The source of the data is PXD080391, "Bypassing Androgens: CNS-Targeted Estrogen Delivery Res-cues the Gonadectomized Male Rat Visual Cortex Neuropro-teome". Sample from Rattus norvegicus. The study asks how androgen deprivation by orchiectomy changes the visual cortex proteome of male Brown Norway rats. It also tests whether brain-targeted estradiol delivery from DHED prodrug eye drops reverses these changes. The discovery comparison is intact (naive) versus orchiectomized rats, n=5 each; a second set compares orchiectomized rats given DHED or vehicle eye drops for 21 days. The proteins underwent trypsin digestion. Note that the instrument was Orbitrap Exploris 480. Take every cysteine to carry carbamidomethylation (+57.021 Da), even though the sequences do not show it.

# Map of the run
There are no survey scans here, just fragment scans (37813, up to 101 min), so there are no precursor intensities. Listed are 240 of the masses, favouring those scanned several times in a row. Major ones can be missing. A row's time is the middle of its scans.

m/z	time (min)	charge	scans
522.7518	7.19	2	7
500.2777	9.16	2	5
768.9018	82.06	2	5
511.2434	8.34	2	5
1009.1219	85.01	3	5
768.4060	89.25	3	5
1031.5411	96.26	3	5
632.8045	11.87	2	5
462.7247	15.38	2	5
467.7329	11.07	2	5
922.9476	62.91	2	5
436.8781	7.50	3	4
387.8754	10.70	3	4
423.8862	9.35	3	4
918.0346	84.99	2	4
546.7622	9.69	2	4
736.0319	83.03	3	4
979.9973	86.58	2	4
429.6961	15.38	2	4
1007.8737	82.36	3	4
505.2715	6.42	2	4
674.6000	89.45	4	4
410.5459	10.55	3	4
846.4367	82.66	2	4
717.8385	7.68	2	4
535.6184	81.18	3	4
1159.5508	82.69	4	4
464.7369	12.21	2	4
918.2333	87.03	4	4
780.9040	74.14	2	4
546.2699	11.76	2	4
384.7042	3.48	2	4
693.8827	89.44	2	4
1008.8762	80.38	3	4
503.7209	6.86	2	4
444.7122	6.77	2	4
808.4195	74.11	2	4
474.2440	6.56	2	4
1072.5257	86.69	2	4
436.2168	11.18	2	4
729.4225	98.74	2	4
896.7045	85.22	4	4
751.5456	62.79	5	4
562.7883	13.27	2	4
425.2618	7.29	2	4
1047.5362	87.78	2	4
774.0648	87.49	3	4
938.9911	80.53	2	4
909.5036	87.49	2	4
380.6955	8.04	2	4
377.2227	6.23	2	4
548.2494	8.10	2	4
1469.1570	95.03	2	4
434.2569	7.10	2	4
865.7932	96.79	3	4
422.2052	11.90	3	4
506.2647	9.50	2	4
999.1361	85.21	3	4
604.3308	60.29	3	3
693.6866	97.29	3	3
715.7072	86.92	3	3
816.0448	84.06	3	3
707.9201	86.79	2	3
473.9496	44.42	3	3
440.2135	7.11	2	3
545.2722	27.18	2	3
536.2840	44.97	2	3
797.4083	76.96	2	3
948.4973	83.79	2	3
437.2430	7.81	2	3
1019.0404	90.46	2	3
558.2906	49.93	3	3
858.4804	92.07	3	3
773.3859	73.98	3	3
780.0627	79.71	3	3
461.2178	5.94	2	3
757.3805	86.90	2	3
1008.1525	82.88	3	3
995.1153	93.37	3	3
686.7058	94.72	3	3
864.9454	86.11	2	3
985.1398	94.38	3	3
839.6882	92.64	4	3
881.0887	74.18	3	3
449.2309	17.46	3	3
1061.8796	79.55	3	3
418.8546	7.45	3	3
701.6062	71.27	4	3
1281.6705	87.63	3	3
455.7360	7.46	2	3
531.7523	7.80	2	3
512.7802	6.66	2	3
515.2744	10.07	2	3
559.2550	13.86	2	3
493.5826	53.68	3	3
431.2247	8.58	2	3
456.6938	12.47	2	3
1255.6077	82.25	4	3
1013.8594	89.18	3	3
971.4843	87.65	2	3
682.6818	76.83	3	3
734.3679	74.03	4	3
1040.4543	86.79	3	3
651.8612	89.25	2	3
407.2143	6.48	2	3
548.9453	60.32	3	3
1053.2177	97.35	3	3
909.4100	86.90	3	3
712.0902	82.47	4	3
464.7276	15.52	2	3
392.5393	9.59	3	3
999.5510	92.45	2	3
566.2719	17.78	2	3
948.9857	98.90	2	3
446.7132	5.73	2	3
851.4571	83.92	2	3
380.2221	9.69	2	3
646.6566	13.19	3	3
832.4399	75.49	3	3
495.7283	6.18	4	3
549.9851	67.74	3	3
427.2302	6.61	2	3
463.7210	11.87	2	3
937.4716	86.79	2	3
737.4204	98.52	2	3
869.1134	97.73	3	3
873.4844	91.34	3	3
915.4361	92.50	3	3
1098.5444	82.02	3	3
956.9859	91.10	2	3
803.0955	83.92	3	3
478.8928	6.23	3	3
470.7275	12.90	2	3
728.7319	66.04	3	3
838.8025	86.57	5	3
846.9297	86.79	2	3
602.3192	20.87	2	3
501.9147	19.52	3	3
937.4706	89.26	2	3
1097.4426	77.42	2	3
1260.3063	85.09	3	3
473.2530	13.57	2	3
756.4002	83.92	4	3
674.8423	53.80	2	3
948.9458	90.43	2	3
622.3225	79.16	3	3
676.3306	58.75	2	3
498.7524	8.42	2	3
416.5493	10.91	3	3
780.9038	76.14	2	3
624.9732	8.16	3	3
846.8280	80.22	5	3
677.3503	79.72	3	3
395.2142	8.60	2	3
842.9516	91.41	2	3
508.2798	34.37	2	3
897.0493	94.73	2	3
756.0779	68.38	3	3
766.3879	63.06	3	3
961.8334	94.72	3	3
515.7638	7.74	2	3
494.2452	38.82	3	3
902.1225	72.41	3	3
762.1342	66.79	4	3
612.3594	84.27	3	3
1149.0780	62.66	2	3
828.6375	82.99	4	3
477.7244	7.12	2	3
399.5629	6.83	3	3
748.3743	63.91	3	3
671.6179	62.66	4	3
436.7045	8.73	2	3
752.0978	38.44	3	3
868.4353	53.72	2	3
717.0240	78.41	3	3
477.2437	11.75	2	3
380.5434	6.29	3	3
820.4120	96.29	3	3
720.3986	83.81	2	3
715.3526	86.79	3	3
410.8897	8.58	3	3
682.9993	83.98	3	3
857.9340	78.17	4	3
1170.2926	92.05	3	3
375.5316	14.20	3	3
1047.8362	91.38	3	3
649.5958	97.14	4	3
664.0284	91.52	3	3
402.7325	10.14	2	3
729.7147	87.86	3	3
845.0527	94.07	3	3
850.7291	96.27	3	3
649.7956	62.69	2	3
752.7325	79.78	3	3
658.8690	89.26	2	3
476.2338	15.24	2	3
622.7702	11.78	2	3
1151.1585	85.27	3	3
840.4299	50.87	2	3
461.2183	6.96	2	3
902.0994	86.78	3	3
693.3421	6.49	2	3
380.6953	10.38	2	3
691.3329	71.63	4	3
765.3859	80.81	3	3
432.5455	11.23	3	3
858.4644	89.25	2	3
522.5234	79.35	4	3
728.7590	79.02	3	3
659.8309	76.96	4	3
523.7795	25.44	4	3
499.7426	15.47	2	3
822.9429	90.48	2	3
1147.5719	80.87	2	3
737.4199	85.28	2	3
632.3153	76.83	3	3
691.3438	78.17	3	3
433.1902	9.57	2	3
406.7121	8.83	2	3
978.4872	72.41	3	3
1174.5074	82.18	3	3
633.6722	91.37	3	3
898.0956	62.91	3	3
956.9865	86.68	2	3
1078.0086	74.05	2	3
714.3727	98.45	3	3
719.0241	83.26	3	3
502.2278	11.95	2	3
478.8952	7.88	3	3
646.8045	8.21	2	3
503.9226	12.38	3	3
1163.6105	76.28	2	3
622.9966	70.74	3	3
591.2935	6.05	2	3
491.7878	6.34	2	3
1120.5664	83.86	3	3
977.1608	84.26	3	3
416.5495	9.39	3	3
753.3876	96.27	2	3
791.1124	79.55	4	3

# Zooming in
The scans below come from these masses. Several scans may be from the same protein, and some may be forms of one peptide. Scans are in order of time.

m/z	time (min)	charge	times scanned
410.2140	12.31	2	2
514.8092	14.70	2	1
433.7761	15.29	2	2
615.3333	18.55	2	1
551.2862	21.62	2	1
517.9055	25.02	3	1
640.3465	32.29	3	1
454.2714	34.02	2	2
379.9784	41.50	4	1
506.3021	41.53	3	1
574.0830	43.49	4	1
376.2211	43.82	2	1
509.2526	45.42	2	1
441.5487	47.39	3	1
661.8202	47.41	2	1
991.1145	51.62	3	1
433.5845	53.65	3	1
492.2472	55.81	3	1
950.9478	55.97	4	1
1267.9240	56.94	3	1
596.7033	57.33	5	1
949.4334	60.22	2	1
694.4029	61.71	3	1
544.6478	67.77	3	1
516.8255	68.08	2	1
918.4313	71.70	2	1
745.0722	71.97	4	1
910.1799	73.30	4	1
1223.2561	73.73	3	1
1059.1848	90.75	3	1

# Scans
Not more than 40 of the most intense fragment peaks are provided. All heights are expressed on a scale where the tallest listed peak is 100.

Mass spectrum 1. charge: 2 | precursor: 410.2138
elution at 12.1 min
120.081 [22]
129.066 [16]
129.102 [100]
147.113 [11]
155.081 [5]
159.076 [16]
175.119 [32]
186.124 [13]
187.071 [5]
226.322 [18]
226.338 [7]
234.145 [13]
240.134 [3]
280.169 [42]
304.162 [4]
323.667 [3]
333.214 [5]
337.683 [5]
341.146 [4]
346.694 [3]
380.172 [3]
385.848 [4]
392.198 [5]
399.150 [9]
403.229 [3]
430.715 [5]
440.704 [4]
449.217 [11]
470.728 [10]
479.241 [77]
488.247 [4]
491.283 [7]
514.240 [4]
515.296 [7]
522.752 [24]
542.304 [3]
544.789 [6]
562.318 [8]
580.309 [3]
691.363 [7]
Assigned peaks:
* 147.113 = y(1)
* 234.145 = y(2)
* 333.214 = y(3)
* 491.283 = y(5)
* 562.318 = y(6)
* 691.363 = y(7)
* 129.066 = b(2)
* 129.102 = y(1)-18
First choice: GAEASAVSK (prob. 90%)
Protein: MARCKS-related protein (Marcksl1, Q9EPH2)

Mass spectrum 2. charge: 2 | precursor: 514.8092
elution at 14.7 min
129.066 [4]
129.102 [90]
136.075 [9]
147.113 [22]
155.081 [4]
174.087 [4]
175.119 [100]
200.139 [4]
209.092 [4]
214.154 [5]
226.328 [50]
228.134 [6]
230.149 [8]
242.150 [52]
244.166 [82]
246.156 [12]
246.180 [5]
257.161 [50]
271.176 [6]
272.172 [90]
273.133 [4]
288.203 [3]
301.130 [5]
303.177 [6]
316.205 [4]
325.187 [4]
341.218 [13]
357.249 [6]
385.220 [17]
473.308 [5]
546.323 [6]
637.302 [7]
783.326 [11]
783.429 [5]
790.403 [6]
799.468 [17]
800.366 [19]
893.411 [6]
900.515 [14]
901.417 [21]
Assigned peaks:
* 147.113 = y(1)
* 246.180 = y(2)
* 546.323 = y(5)
* 799.468 = y(8)
* 900.515 = y(9)
* 230.149 = b(2)
* 242.150 = b(5)^2+
* 783.429 = b(8)
* 129.102 = y(1)-18
First choice: KTGPVATQVK (prob. 99%)
Protein: Treacher Collins Franceschetti syndrome 1, homolog (Predicted), isoform CRA_a (Tcof1_predicted, A6IXE0)

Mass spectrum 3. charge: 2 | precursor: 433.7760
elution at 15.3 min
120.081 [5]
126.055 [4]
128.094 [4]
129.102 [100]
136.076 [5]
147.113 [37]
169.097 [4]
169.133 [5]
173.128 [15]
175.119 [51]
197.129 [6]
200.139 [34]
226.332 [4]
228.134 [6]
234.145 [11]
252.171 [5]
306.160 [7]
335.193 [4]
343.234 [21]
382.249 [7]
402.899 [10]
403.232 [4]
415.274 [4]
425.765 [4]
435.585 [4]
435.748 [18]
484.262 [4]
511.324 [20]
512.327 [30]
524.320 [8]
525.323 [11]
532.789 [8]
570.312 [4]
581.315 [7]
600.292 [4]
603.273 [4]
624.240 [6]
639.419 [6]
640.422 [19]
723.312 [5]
Assigned peaks:
* 147.113 = y(1)
* 343.234 = y(3)
* 511.324 = y(5)
* 639.419 = y(6)
* 228.134 = b(2)
* 524.320 = b(5)
* 129.102 = y(1)-18
* 200.139 = a(2)
First choice: NLKPAPVK (prob. 95%)
Protein: Alpha-1-macroglobulin (A1m, Q63041)

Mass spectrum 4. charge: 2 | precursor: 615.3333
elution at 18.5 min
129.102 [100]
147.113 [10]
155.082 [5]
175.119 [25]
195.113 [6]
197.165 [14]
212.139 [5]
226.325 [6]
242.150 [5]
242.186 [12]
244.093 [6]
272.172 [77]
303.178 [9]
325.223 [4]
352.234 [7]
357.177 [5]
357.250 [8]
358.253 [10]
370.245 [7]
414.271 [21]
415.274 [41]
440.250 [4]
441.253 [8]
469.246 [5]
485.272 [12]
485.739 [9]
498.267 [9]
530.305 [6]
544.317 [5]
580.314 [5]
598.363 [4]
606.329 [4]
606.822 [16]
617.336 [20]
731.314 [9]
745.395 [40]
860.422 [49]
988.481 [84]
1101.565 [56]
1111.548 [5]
Assigned peaks:
* 175.119 = y(1)
* 303.178 = y(2)
* 530.305 = y(4)
* 617.336 = y(5)
* 745.395 = y(6)
* 860.422 = y(7)
* 988.481 = y(8)
* 1101.565 = y(9)
* 242.186 = b(2)
* 370.245 = b(3)
* 485.272 = b(4)
* 485.739 = y(8)-18^2+
* 352.234 = b(3)-18
* 606.329 = p-18^2+
* 606.822 = p-17^2+
* 242.150 = LQ internal
* 244.093 = QD internal
* 357.177 = LQD internal
First choice: KLQDQSNIQR (prob. 99%)
Protein: Alpha-1-macroglobulin (A1m, Q63041)

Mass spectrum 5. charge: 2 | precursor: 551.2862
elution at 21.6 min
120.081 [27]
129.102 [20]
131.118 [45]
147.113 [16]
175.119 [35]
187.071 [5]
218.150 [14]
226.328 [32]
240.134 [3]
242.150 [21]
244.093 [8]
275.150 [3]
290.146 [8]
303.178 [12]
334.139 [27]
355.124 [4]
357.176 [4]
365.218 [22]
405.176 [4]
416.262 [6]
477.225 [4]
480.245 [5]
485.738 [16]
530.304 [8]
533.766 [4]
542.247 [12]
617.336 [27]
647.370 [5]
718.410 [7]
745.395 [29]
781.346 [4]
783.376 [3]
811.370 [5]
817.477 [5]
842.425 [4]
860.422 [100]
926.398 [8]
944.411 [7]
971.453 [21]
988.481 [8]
Relative to scan 4, this peptide measures about 128.09 Da lighter. The peaks in common include that scan's y(1), y(2), y(4), y(5), y(6), y(7) and y(8). Moved by the same mass: that scan's b(3) to 242.150 (b(2) here), b(4) to 357.176 (b(3) here).
Assigned peaks:
* 175.119 = y(1)
* 303.178 = y(2)
* 416.262 = y(3)
* 530.304 = y(4)
* 617.336 = y(5)
* 745.395 = y(6)
* 860.422 = y(7)
* 988.481 = y(8)
* 242.150 = b(2)
* 357.176 = b(3)
* 971.453 = y(8)-17
* 485.738 = y(8)-18^2+
* 244.093 = QD internal
First choice: LQDQSNIQR (prob. 99%)
Protein: Alpha-1-macroglobulin (A1m, Q63041)
Probable second peptide in the scan: RYFGGTEDR, 2+, precursor 550.76. Ions: y(2) 290.146, y(7) 781.346, b(7) 811.370, b(8) 926.398, y(8) 944.411

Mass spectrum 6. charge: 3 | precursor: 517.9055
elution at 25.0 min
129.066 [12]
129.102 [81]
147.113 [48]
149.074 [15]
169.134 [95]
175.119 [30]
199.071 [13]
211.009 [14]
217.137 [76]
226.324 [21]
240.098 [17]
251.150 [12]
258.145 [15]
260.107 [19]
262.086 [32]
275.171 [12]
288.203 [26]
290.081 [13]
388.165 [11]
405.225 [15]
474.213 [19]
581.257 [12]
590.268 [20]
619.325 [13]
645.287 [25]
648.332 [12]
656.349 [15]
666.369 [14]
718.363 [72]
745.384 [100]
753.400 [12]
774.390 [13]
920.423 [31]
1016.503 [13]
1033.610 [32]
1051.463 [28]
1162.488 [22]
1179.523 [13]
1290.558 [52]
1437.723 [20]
Assigned peaks:
* 147.113 = y(1)
* 718.363 = y(5)
* 920.423 = y(7)
* 1051.463 = y(8)
* 1179.523 = y(9)
* 590.268 = y(9)^2+
* 129.102 = y(1)-18
* 1162.488 = y(9)-17
* 581.257 = y(9)-18^2+
* 645.287 = y(10)-18^2+
* 217.137 = a(2)
* 388.165 = MQQ internal
First choice: IMQQMSDHRYDK (prob. 99%)
Protein: N(G),N(G)-dimethylarginine dimethylaminohydrolase 1 (Ddah1, O08557)

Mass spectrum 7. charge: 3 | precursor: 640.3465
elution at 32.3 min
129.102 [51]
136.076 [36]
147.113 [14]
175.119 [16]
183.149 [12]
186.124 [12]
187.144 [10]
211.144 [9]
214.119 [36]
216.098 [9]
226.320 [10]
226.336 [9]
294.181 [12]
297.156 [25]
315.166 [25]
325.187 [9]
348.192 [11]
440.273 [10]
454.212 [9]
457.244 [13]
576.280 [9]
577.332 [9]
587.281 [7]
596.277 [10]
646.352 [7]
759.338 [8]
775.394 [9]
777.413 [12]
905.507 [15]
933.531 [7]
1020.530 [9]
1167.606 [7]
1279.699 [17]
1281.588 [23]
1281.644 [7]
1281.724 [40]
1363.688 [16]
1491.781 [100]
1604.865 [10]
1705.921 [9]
Assigned peaks:
* 147.113 = y(1)
* 440.273 = y(3)
* 577.332 = y(4)
* 777.413 = y(6)
* 905.507 = y(7)
* 1020.530 = y(8)
* 1167.606 = y(9)
* 1281.644 = y(10)
* 1491.781 = y(12)
* 1604.865 = y(13)
* 1705.921 = y(14)
* 214.119 = b(2)
* 315.166 = b(3)
* 129.102 = y(1)-18
* 297.156 = b(3)-18
* 186.124 = a(2)
* 183.149 = LP-28 internal
* 211.144 = LP internal
* 216.098 = NT internal
* 325.187 = PLN internal
* 587.281 = PLNFD internal
First choice: VNTLPLNFDKAEHHRK (prob. 99%)
Protein: Alpha-1-macroglobulin (A1m, Q63041)

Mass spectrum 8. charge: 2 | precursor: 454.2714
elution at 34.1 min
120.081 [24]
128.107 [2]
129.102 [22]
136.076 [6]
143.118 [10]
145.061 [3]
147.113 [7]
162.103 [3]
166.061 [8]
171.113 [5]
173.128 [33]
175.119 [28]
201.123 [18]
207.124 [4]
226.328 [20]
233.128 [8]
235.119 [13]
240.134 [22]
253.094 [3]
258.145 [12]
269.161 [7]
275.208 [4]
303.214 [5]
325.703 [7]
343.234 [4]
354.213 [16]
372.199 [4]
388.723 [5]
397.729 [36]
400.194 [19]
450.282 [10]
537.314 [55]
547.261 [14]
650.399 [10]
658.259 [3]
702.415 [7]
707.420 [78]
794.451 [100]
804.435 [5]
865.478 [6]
Assigned peaks:
* 175.119 = y(1)
* 303.214 = y(2)
* 450.282 = y(3)
* 537.314 = y(4)
* 269.161 = y(4)^2+
* 650.399 = y(5)
* 325.703 = y(5)^2+
* 707.420 = y(6)
* 354.213 = y(6)^2+
* 794.451 = y(7)
* 397.729 = y(7)^2+
* 201.123 = b(2)
* 258.145 = b(3)
* 388.723 = y(7)-18^2+
* 240.134 = b(3)-18
* 173.128 = a(2)
* 143.118 = GL-28 internal
* 145.061 = SG internal
* 171.113 = GL internal
* 120.081 = Imm-F
First choice: LSGLSFKR (prob. 99%)
Protein: MARCKS-related protein (Marcksl1, Q9EPH2)

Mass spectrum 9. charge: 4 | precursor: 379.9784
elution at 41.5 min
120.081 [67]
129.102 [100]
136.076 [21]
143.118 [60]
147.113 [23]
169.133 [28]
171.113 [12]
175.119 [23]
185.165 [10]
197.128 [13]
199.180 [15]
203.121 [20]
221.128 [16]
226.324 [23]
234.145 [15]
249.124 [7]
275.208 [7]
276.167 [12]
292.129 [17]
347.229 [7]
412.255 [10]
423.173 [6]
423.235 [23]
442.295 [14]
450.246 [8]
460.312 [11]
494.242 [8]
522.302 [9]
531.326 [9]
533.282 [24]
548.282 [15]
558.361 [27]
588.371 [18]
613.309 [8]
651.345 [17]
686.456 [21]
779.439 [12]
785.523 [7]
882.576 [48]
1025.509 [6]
Assigned peaks:
* 147.113 = y(1)
* 275.208 = y(2)
* 558.361 = y(5)
* 686.456 = y(6)
* 785.523 = y(7)
* 882.576 = y(8)
* 129.102 = y(1)-18
* 203.121 = a(2)
* 292.129 = SGF internal
* 412.255 = VKPS internal
* 120.081 = Imm-F
First choice: MVSGFIPVKPSVKK (prob. 90%)
Protein: Alpha-1-macroglobulin (A1m, Q63041)

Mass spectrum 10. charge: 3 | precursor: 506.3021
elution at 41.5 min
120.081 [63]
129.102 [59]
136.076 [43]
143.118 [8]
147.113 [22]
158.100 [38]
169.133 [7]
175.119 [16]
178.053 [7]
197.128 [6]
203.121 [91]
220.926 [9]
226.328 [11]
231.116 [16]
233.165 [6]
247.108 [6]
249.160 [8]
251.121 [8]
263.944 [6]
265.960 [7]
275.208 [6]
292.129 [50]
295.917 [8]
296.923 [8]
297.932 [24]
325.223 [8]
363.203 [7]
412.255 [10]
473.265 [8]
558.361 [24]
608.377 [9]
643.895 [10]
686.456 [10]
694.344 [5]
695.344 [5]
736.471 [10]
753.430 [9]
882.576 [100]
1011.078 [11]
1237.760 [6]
Same neutral mass as scan 9, at another charge and at about the same time. Recurring here: scan 9's y(1), y(2), y(5), y(6) and y(8).
Assigned peaks:
* 147.113 = y(1)
* 275.208 = y(2)
* 558.361 = y(5)
* 686.456 = y(6)
* 882.576 = y(8)
* 643.895 = y(12)^2+
* 231.116 = b(2)
* 129.102 = y(1)-18
* 203.121 = a(2)
* 169.133 = PV-28 internal
* 197.128 = PV internal
* 292.129 = SGF internal
* 325.223 = PVK internal
* 412.255 = VKPS internal
* 608.377 = PVKPSV internal
* 120.081 = Imm-F
First choice: MVSGFIPVKPSVKK (prob. 90%)
Protein: Alpha-1-macroglobulin (A1m, Q63041)

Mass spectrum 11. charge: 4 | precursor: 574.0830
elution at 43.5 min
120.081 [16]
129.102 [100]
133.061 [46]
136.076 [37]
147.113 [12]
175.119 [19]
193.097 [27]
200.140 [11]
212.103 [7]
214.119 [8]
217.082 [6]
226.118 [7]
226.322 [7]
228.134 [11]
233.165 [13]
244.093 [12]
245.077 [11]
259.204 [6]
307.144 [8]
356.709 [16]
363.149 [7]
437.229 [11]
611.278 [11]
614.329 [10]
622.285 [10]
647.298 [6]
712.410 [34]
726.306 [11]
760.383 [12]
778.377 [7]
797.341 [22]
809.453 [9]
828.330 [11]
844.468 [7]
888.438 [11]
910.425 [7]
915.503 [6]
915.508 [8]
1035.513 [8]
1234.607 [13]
Assigned peaks:
* 175.119 = y(1)
* 712.410 = y(6)
* 356.709 = y(6)^2+
First choice: LKPPTLIHGQAPSAGLPSQKPR (prob. 60%) / something else (prob. 40%)
Protein: Ran-binding protein 3 (Ranbp3, A0A8I5ZVI9), if the peptide is right

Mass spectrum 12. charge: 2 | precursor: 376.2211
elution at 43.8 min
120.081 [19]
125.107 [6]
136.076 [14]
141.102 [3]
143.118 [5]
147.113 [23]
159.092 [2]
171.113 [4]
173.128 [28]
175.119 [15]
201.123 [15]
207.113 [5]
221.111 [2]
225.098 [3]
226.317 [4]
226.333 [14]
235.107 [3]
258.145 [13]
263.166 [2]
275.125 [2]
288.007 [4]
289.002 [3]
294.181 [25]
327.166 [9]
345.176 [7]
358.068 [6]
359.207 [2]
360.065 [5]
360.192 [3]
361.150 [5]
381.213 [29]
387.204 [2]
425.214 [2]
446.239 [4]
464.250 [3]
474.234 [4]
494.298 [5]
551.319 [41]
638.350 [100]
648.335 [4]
Compared with scan 8, the neutral mass is about 156.10 Da lighter. Shared peaks include that scan's b(2) and b(3). Moved by the same mass: scan 8's y(2) to 147.113 (y(1) here), y(3) to 294.181 (y(2) here), y(4) to 381.213 (y(3) here), y(5) to 494.298 (y(4) here), y(6) to 551.319 (y(5) here).
Assigned peaks:
* 147.113 = y(1)
* 294.181 = y(2)
* 381.213 = y(3)
* 494.298 = y(4)
* 551.319 = y(5)
* 638.350 = y(6)
* 201.123 = b(2)
* 258.145 = b(3)
* 173.128 = a(2)
* 143.118 = GL-28 internal
* 171.113 = GL internal
* 207.113 = SF-28 internal
* 235.107 = SF internal
* 345.176 = SGLS internal
* 120.081 = Imm-F
First choice: LSGLSFK (prob. 99%)
Protein: MARCKS-related protein (Marcksl1, Q9EPH2)

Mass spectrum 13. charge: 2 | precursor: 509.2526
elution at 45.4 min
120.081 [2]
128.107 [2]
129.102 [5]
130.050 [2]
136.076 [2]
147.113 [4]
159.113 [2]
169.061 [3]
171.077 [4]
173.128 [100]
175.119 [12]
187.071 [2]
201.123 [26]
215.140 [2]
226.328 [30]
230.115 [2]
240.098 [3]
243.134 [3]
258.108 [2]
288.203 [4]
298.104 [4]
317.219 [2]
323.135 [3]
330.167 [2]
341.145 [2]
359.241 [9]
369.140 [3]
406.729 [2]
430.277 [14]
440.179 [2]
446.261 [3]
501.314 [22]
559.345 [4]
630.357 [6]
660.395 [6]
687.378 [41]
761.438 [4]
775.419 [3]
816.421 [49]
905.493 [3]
Assigned peaks:
* 175.119 = y(1)
* 288.203 = y(2)
* 359.241 = y(3)
* 430.277 = y(4)
* 501.314 = y(5)
* 630.357 = y(6)
* 258.108 = b(2)
* 240.098 = b(2)-18
* 369.140 = b(3)-18
* 230.115 = a(2)
First choice: EQEEAAALR picked at isotope +1 (prob. 90%)

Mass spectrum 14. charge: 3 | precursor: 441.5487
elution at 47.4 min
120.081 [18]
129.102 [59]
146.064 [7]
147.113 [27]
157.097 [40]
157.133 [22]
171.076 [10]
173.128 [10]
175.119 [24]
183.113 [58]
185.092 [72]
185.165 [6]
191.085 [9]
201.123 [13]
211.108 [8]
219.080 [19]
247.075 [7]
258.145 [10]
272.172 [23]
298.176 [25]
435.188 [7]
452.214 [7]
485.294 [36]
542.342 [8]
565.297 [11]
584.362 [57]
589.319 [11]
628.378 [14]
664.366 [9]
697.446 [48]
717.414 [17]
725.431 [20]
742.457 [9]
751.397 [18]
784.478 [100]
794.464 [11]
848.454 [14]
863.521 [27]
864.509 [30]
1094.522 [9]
Assigned peaks:
* 147.113 = y(1)
* 589.319 = y(5)
* 717.414 = y(6)
* 848.454 = y(7)
* 1094.522 = y(9)
* 129.102 = y(1)-18
* 258.145 = y(2)-18
* 211.108 = b(2)-18
* 201.123 = a(2)
First choice: EVDMMKEALEK (prob. 90%)
Protein: N(G),N(G)-dimethylarginine dimethylaminohydrolase 1 (Ddah1, O08557)

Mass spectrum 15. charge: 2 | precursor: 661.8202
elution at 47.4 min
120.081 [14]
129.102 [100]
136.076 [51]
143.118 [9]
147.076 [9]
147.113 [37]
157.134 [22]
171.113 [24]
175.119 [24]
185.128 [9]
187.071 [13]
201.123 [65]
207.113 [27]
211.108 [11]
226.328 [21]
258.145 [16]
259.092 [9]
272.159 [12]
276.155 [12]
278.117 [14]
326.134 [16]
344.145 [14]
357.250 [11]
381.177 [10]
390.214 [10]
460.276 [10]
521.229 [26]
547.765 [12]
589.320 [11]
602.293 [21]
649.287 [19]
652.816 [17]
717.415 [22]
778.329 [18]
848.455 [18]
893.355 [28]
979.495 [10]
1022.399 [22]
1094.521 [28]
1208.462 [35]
Same neutral mass as scan 14, in a different charge state and at about the same time. The peaks in common include that scan's y(1), y(5), y(6), y(7) and y(9).
Assigned peaks:
* 147.113 = y(1)
* 276.155 = y(2)
* 460.276 = y(4)
* 589.320 = y(5)
* 717.415 = y(6)
* 848.455 = y(7)
* 979.495 = y(8)
* 1094.521 = y(9)
* 547.765 = y(9)^2+
* 344.145 = b(3)
* 129.102 = y(1)-18
* 258.145 = y(2)-18
* 211.108 = b(2)-18
* 326.134 = b(3)-18
* 201.123 = a(2)
* 652.816 = p-18^2+
First choice: EVDMMKEALEK (prob. 99%)
Protein: N(G),N(G)-dimethylarginine dimethylaminohydrolase 1 (Ddah1, O08557)

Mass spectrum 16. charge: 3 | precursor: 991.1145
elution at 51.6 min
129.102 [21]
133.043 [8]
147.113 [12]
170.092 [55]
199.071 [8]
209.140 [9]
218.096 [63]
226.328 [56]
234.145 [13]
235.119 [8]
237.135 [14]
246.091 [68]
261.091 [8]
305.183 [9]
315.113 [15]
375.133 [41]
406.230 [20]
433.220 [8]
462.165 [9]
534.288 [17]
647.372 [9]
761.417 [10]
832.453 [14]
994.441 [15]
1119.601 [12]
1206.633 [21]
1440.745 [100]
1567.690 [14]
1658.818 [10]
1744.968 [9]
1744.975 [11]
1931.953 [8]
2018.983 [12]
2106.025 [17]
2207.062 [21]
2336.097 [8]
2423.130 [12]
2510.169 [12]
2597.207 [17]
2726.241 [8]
Assigned peaks:
* 147.113 = y(1)
* 234.145 = y(2)
* 305.183 = y(3)
* 406.230 = y(4)
* 534.288 = y(5)
* 647.372 = y(6)
* 761.417 = y(7)
* 832.453 = y(8)
* 1119.601 = y(11)
* 1206.633 = y(12)
* 1440.745 = y(14)
* 1658.818 = y(16)
* 1931.953 = y(19)
* 2018.983 = y(20)
* 2106.025 = y(21)
* 2207.062 = y(22)
* 2336.097 = y(23)
* 2423.130 = y(24)
* 2510.169 = y(25)
* 2597.207 = y(26)
* 2726.241 = y(27)
* 246.091 = b(2)
* 375.133 = b(3)
* 462.165 = b(4)
* 129.102 = y(1)-18
* 218.096 = a(2)
* 235.119 = PH internal
* 261.091 = ME internal
First choice: NMESSSETSSSVSSMPHSSSIANLQTASK (prob. 99%)
Protein: Dmx-like 2 (Dmxl2, F1M3W5)

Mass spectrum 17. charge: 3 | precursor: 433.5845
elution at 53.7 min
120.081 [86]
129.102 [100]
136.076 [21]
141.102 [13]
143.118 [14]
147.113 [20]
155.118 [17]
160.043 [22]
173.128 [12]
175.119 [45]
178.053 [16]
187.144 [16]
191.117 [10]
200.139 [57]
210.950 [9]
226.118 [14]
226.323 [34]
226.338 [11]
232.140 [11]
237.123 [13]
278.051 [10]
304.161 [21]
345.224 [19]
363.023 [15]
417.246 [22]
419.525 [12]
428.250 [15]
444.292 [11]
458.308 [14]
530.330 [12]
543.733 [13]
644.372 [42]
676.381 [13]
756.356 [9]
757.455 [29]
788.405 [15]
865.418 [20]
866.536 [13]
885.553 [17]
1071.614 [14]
Assigned peaks:
* 175.119 = y(1)
* 304.161 = y(2)
* 417.246 = y(3)
* 530.330 = y(4)
* 644.372 = y(5)
* 757.455 = y(6)
* 885.553 = y(7)
* 1071.614 = y(9)
* 200.139 = a(2)
* 428.250 = IADK internal
First choice: NIADKINLIER (prob. 99%)
Protein: Dmx-like 2 (Dmxl2, F1M3W5)

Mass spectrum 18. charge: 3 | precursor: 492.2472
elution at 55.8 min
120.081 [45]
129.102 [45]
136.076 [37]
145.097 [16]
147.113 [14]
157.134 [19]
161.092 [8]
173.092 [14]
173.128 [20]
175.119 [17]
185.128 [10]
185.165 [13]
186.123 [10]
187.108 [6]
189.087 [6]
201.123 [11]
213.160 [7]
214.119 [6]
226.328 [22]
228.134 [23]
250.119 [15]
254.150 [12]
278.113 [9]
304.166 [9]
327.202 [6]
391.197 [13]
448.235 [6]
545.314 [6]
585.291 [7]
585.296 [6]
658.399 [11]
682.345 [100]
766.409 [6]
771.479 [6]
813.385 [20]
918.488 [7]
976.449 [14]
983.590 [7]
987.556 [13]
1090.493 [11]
Assigned peaks:
* 175.119 = y(1)
* 448.235 = y(3)
* 585.291 = y(4)
* 682.345 = y(5)
* 813.385 = y(6)
* 976.449 = y(7)
* 1090.493 = y(8)
* 173.092 = b(2)
* 254.150 = b(3)-18
* 145.097 = a(2)
* 173.128 = TV-28 internal
* 185.165 = VL-28 internal
* 201.123 = TV internal
* 213.160 = VL internal
* 228.134 = LN internal
* 250.119 = NY-28 internal
* 278.113 = NY internal
* 327.202 = VLN internal
* 391.197 = LNY internal
* 136.076 = Imm-Y
First choice: ATVLNYMPHCIR (prob. 99%)
Protein: Alpha-1-macroglobulin (A1m, Q63041)

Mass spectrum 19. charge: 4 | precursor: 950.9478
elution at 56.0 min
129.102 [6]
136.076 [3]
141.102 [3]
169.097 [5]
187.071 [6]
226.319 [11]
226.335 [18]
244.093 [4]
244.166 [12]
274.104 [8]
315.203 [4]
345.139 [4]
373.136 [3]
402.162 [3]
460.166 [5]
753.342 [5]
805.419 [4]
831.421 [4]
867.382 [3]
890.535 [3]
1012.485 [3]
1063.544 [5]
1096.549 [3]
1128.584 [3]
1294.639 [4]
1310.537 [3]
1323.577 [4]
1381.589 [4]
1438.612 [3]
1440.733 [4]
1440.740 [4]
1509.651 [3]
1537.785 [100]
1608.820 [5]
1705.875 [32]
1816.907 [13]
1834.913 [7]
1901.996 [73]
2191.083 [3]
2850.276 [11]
Assigned peaks:
* 244.166 = y(2)
* 315.203 = y(3)
* 1128.584 = y(11)
* 1440.733 = y(14)
* 1537.785 = y(15)
* 1608.820 = y(16)
* 1705.875 = y(17)
* 1834.913 = y(18)
* 2191.083 = y(22)
* 187.071 = b(2)
* 244.093 = b(3)
* 373.136 = b(4)
* 460.166 = b(5)
* 753.342 = b(8)
* 867.382 = b(9)
* 1310.537 = b(14)
* 1381.589 = b(15)
* 1438.612 = b(16)
* 1509.651 = b(17)
* 129.102 = y(1)-18
* 1816.907 = y(18)-18
* 345.139 = a(4)
* 141.102 = PA-28 internal
* 169.097 = PA internal
* 274.104 = GES internal
First choice: GEGESPPVNGADEAAGATGDAIEPAPPSQEAEAKGEVAPK (prob. 90%)
Protein: MARCKS-related protein (Marcksl1, Q9EPH2)

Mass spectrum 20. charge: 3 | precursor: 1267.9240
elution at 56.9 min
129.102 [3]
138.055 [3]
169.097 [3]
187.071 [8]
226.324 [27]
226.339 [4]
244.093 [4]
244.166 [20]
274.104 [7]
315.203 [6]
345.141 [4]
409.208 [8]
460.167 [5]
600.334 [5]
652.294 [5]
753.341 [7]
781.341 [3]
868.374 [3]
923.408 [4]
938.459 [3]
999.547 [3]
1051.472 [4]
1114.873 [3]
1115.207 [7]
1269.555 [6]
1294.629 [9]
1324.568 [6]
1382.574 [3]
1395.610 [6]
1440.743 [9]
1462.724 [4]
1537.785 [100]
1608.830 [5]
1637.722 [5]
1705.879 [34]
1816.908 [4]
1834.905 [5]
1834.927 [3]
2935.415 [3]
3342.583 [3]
Against scan 19, this peptide measures about 0.99 Da heavier. Shared peaks include that scan's b(8), y(2), y(3), y(14), y(15), y(16), y(17) and y(18). Shifted by that mass: that scan's b(9) to 868.374, b(15) to 1382.574.
Assigned peaks:
* 244.166 = y(2)
* 315.203 = y(3)
* 600.334 = y(6)
* 999.547 = y(10)
* 1440.743 = y(14)
* 1537.785 = y(15)
* 1608.830 = y(16)
* 1705.879 = y(17)
* 1834.927 = y(18)
* 3342.583 = y(35)
* 187.071 = b(2)
* 244.093 = b(3)
* 460.167 = b(5)
* 753.341 = b(8)
* 868.374 = b(9)
* 1382.574 = b(15)
* 129.102 = y(1)-18
* 1816.908 = y(18)-18
* 169.097 = PA internal
* 274.104 = GES internal
* 345.141 = SQE internal
* 409.208 = PPVN(+0.98) internal
First choice: GEGESPPVN(+0.98)GADEAAGATGDAIEPAPPSQEAEAKGEVAPK (prob. 85%) / something else (prob. 15%)
Protein: MARCKS-related protein (Marcksl1, Q9EPH2)

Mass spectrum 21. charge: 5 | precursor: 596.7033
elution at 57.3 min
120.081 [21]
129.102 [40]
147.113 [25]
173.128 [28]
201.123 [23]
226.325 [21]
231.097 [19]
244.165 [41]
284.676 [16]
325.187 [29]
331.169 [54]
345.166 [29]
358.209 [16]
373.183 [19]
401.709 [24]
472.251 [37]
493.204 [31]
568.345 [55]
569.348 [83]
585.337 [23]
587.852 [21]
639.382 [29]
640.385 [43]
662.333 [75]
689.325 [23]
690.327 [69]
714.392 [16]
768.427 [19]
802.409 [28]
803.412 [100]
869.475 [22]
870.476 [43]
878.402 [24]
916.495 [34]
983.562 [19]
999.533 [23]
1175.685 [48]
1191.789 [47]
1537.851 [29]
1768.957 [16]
Assigned peaks:
* 147.113 = y(1)
* 244.165 = y(2)
* 373.183 = b(3)
* 472.251 = b(4)
* 585.337 = b(5)
* 129.102 = y(1)-18
First choice: RSEVLESLNKDAVNEEESVHWQRPK (prob. 90%)
Protein: Alpha-1-macroglobulin (A1m, Q63041)

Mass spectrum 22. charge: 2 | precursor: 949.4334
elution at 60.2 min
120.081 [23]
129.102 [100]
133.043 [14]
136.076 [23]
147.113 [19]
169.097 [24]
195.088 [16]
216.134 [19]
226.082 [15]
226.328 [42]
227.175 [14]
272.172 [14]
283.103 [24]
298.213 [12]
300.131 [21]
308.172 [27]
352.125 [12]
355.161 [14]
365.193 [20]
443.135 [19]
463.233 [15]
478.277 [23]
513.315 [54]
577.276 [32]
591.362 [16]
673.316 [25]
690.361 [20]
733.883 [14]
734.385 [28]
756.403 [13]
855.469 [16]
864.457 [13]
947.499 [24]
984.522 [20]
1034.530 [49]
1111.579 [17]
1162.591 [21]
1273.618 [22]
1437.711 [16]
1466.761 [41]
Assigned peaks:
* 147.113 = y(1)
* 463.233 = y(4)
* 577.276 = y(5)
* 690.361 = y(6)
* 947.499 = y(9)
* 1034.530 = y(10)
* 1162.591 = y(11)
* 1437.711 = y(13)
* 129.102 = y(1)-18
* 1273.618 = y(12)-17
* 226.082 = b(2)-18
* 283.103 = b(3)-18
* 443.135 = b(4)-18
* 300.131 = NNA internal
* 120.081 = Imm-F
* 133.043 = Imm-C(cam)
First choice: ENGCFQQSGSLLNNAMK (prob. 99%)
Protein: Alpha-1-macroglobulin (A1m, Q63041)
Probable second peptide in the scan: LGHGLLSGEYSKPALESGDGEQVPEQKEVQDGIAPR, 4+, precursor 948.48. Ions: y(2) 272.172, b(3) 308.172, b(4) 365.193, b(5) 478.277, y(5) 513.315, b(6) 591.362, y(7) 756.403, y(8) 855.469, b(9) 864.457, y(13) 1466.761

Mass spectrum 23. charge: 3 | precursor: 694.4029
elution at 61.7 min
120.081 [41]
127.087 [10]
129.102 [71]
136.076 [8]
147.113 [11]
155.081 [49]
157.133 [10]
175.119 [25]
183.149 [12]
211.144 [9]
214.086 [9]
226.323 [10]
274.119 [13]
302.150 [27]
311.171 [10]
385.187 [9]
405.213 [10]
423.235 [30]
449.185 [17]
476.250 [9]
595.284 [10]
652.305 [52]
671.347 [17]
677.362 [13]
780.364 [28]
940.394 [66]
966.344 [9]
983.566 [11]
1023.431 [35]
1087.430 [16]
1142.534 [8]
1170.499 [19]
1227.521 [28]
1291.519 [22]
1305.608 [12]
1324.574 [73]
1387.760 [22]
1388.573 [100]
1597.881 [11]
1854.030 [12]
Assigned peaks:
* 147.113 = y(1)
* 1854.030 = y(18)
* 129.102 = y(1)-18
* 211.144 = b(2)-17
* 120.081 = Imm-F
First choice: VKGVVSFPIRVEPGMAPVAK (prob. 60%) / something else (prob. 40%)
Protein: Alpha-1-macroglobulin (A1m, Q63041), if the peptide is right

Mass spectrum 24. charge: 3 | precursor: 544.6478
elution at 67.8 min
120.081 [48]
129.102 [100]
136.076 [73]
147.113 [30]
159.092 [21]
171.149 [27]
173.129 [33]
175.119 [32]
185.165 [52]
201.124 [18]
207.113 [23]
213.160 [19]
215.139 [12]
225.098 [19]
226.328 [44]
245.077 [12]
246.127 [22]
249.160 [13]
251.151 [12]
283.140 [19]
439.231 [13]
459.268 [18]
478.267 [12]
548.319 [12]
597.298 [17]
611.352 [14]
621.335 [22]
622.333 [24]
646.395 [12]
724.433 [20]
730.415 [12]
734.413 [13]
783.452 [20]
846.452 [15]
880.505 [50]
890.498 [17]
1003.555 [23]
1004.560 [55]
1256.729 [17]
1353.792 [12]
Assigned peaks:
* 147.113 = y(1)
* 646.395 = y(5)
* 783.452 = y(6)
* 880.505 = y(7)
* 225.098 = b(2)
* 439.231 = b(4)
* 129.102 = y(1)-18
* 621.335 = b(6)-18
* 159.092 = Imm-W
First choice: HSTLISIPHSLLWK (prob. 90%)
Protein: Potassium channel tetramerization domain containing 16 (Kctd16, A0ABK0M5I7)

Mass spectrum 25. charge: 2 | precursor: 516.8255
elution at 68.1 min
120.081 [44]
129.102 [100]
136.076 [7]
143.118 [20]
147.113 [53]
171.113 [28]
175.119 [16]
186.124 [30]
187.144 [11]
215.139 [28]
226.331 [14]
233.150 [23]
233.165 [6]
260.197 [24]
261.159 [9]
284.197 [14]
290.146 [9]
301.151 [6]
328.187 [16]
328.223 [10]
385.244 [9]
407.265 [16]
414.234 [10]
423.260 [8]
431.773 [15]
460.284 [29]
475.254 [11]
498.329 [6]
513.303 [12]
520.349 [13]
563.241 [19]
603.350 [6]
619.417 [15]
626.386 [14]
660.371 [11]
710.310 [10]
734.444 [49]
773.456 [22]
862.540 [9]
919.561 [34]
Assigned peaks:
* 147.113 = y(1)
* 407.265 = y(3)
* 862.540 = y(7)
* 431.773 = y(7)^2+
* 171.113 = b(2)
* 385.244 = b(4)
* 498.329 = b(5)
* 626.386 = b(6)
* 129.102 = y(1)-18
* 423.260 = y(7)-17^2+
* 143.118 = a(2)
* 328.223 = TLL internal
* 120.081 = Imm-F
First choice: VATLLQLFK (prob. 98%)
Protein: G-protein coupled receptors family 3 profile domain-containing protein (Vom2r57, D3ZME2)

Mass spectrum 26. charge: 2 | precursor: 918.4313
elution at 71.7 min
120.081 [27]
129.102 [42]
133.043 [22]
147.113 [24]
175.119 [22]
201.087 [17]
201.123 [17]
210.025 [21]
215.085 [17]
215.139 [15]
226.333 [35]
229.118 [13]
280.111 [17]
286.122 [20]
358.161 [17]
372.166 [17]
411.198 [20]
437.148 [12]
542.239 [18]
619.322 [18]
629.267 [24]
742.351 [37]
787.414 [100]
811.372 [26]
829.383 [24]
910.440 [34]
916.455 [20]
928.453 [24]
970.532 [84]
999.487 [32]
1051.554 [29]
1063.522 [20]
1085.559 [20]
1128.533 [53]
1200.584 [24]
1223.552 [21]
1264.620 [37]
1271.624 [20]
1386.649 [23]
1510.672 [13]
Assigned peaks:
* 147.113 = y(1)
* 999.487 = b(8)
* 1128.533 = b(9)
* 1386.649 = b(11)
* 129.102 = y(1)-18
* 120.081 = Imm-F
First choice: FGENFIKYEEEM(+15.99)RK (prob. 90%)
Protein: Purine-rich element-binding protein gamma (Purg, A6IVT5)

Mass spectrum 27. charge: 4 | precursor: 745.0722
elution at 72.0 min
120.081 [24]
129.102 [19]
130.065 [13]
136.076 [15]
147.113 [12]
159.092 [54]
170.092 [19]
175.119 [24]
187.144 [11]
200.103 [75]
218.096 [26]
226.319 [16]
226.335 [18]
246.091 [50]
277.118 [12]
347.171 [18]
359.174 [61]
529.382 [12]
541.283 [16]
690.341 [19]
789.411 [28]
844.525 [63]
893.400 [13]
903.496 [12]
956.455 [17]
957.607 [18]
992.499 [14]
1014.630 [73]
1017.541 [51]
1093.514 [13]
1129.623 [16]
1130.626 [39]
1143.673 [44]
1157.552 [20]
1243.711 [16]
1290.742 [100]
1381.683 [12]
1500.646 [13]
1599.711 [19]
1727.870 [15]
Assigned peaks:
* 175.119 = y(1)
* 541.283 = y(5)
* 956.455 = y(9)
* 1093.514 = y(10)
* 1500.646 = y(13)
* 1599.711 = y(14)
* 893.400 = y(15)^2+
* 120.081 = Imm-F
* 136.076 = Imm-Y
* 159.092 = Imm-W
First choice: QNNICFDNWWVDEYHTQADHSAAR (prob. 90%)
Protein: Alpha-1-macroglobulin (A1m, Q63041)
Probable second peptide in the scan: NMLINIVDTAQQK, 2+, precursor 744.40. Ions: y(1) 147.113, b(2) 246.091, b(3) 359.174, y(6) 690.341, y(7) 789.411, y(10) 1129.623

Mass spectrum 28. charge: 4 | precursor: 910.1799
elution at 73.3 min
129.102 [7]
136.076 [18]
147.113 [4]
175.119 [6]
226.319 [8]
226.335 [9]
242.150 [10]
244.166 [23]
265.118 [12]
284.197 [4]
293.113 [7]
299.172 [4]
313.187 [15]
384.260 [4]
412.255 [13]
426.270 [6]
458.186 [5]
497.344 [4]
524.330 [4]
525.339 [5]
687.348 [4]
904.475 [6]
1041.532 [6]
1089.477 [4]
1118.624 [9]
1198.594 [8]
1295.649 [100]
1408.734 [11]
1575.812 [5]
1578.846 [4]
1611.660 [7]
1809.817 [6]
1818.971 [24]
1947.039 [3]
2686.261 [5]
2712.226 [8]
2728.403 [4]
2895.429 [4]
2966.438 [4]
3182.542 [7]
Assigned peaks:
* 175.119 = y(1)
* 524.330 = y(4)
* 904.475 = y(7)
* 1041.532 = y(8)
* 1947.039 = y(16)
* 2895.429 = y(24)
* 2966.438 = y(25)
* 3182.542 = y(27)
* 293.113 = b(2)
* 265.118 = a(2)
* 136.076 = Imm-Y
First choice: EYYSEADASHCIHQILESVNHIHQHDIVHR (prob. 90%)
Protein: Calcium/calmodulin-dependent protein kinase type II subunit gamma (Camk2g, P11730)

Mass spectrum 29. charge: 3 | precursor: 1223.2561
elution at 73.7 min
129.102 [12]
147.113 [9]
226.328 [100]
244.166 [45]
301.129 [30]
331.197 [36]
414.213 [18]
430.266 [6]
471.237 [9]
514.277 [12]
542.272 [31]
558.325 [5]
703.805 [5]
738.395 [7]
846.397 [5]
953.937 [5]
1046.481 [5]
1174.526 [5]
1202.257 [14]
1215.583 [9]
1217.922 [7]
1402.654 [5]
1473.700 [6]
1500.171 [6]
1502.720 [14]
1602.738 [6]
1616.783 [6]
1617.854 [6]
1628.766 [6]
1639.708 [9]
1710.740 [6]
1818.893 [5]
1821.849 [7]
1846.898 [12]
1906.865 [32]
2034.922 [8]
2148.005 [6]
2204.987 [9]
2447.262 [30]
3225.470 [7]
Assigned peaks:
* 147.113 = y(1)
* 331.197 = y(3)
* 558.325 = y(5)
* 1821.849 = y(16)
* 1846.898 = b(15)
* 129.102 = y(1)-18
* 1628.766 = b(13)-18
* 1818.893 = a(15)
First choice: IMQQMSDHRYDKLTVPDDMAANCIYLNIPSK (prob. 60%) / something else (prob. 40%)
Protein: N(G),N(G)-dimethylarginine dimethylaminohydrolase 1 (Ddah1, O08557), if the peptide is right

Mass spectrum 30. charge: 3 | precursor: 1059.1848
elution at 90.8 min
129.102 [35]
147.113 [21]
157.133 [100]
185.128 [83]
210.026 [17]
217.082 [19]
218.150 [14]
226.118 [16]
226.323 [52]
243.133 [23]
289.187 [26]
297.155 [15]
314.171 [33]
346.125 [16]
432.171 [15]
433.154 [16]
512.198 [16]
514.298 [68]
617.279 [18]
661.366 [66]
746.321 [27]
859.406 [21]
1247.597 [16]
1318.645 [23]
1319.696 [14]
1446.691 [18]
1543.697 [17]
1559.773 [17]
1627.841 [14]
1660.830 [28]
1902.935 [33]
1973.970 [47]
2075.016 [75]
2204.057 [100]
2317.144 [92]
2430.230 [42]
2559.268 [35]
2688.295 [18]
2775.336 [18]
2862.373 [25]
Assigned peaks:
* 147.113 = y(1)
* 218.150 = y(2)
* 289.187 = y(3)
* 514.298 = y(5)
* 661.366 = y(6)
* 1247.597 = y(11)
* 1318.645 = y(12)
* 1446.691 = y(13)
* 1559.773 = y(14)
* 1660.830 = y(15)
* 1902.935 = y(17)
* 1973.970 = y(18)
* 2075.016 = y(19)
* 2204.057 = y(20)
* 2317.144 = y(21)
* 2430.230 = y(22)
* 2559.268 = y(23)
* 2688.295 = y(24)
* 2775.336 = y(25)
* 2862.373 = y(26)
* 185.128 = b(2)
* 314.171 = b(3)
* 617.279 = b(6)
* 746.321 = b(7)
* 859.406 = b(8)
* 129.102 = y(1)-18
* 157.133 = a(2)
* 217.082 = ES internal
* 226.118 = PQ internal
* 243.133 = LE internal
* 297.155 = PQA internal
* 346.125 = SEE internal
* 433.154 = ESSE internal
First choice: ALESSEELLETANQTLQAADREDFPQAAK (prob. 99%)
Protein: Fibronectin type III and SPRY domain-containing protein 1 (Fsd1, A0A9K3Y875)

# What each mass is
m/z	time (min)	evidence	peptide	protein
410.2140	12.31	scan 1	GAEASAVSK	Marcksl1
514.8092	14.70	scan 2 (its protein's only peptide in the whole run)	KTGPVATQVK	Treacher Collins Franceschetti syndrome 1, homolog (Predicted), isoform CRA_a (A6IXE0) (rests on one peptide)
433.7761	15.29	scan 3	NLKPAPVK	A1m
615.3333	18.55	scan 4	KLQDQSNIQR	A1m
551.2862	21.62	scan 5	LQDQSNIQR	A1m
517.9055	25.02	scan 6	IMQQMSDHRYDK	Ddah1
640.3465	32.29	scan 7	VNTLPLNFDKAEHHRK	A1m
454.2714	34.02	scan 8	LSGLSFKR	Marcksl1
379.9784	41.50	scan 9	MVSGFIPVKPSVKK	A1m
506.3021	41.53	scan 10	MVSGFIPVKPSVKK	A1m
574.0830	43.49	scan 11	LKPPTLIHGQAPSAGLPSQKPR (uncertain)	Ranbp3, if the peptide is right
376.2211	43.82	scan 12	LSGLSFK	Marcksl1
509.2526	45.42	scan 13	EQEEAAALR picked at isotope +1	-
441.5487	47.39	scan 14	EVDMMKEALEK	Ddah1
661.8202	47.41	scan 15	EVDMMKEALEK	Ddah1
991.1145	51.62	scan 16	NMESSSETSSSVSSMPHSSSIANLQTASK	Dmxl2
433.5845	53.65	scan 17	NIADKINLIER	Dmxl2
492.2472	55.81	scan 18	ATVLNYMPHCIR	A1m
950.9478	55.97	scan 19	GEGESPPVNGADEAAGATGDAIEPAPPSQEAEAKGEVAPK	Marcksl1
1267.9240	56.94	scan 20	GEGESPPVN(+0.98)GADEAAGATGDAIEPAPPSQEAEAKGEVAPK	Marcksl1
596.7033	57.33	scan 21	RSEVLESLNKDAVNEEESVHWQRPK	A1m
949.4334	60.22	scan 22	ENGCFQQSGSLLNNAMK	A1m
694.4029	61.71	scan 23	VKGVVSFPIRVEPGMAPVAK (uncertain)	A1m, if the peptide is right
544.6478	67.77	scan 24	HSTLISIPHSLLWK	Kctd16
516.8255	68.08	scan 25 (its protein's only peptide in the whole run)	VATLLQLFK	Vom2r57 (rests on one peptide)
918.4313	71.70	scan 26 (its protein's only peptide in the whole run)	FGENFIKYEEEM(+15.99)RK	Purg (rests on one peptide)
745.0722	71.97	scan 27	QNNICFDNWWVDEYHTQADHSAAR	A1m
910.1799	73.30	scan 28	EYYSEADASHCIHQILESVNHIHQHDIVHR	Camk2g
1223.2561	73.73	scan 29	IMQQMSDHRYDKLTVPDDMAANCIYLNIPSK (uncertain)	Ddah1, if the peptide is right
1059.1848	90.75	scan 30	ALESSEELLETANQTLQAADREDFPQAAK	Fsd1

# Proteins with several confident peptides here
- Scans 1, 8, 12, 19 and 20: 4 peptides of MARCKS-related protein (Marcksl1, Q9EPH2). These scans cover residues 44-83, 100-107 and 158-166 of its 199 residues.
- Scans 3, 4, 5, 7, 9, 10, 18, 21, 22 and 27: 9 peptides of Alpha-1-macroglobulin (A1m, Q63041). These scans cover residues 426-449, 826-837, 1091-1107, 1177-1201, 1369-1384, 1409-1431 and 1465-1472 of its 1500 residues. Scan 23 may belong here too.
- Scans 6, 14 and 15: 2 peptides of N(G),N(G)-dimethylarginine dimethylaminohydrolase 1 (Ddah1, O08557). These scans cover residues 101-111 and 200-211 of its 285 residues. Scan 29 may belong here too.
- Scans 16 and 17: 2 peptides of Dmx-like 2 (Dmxl2, F1M3W5). These scans cover residues 943-971 and 1873-1883 of its 3056 residues.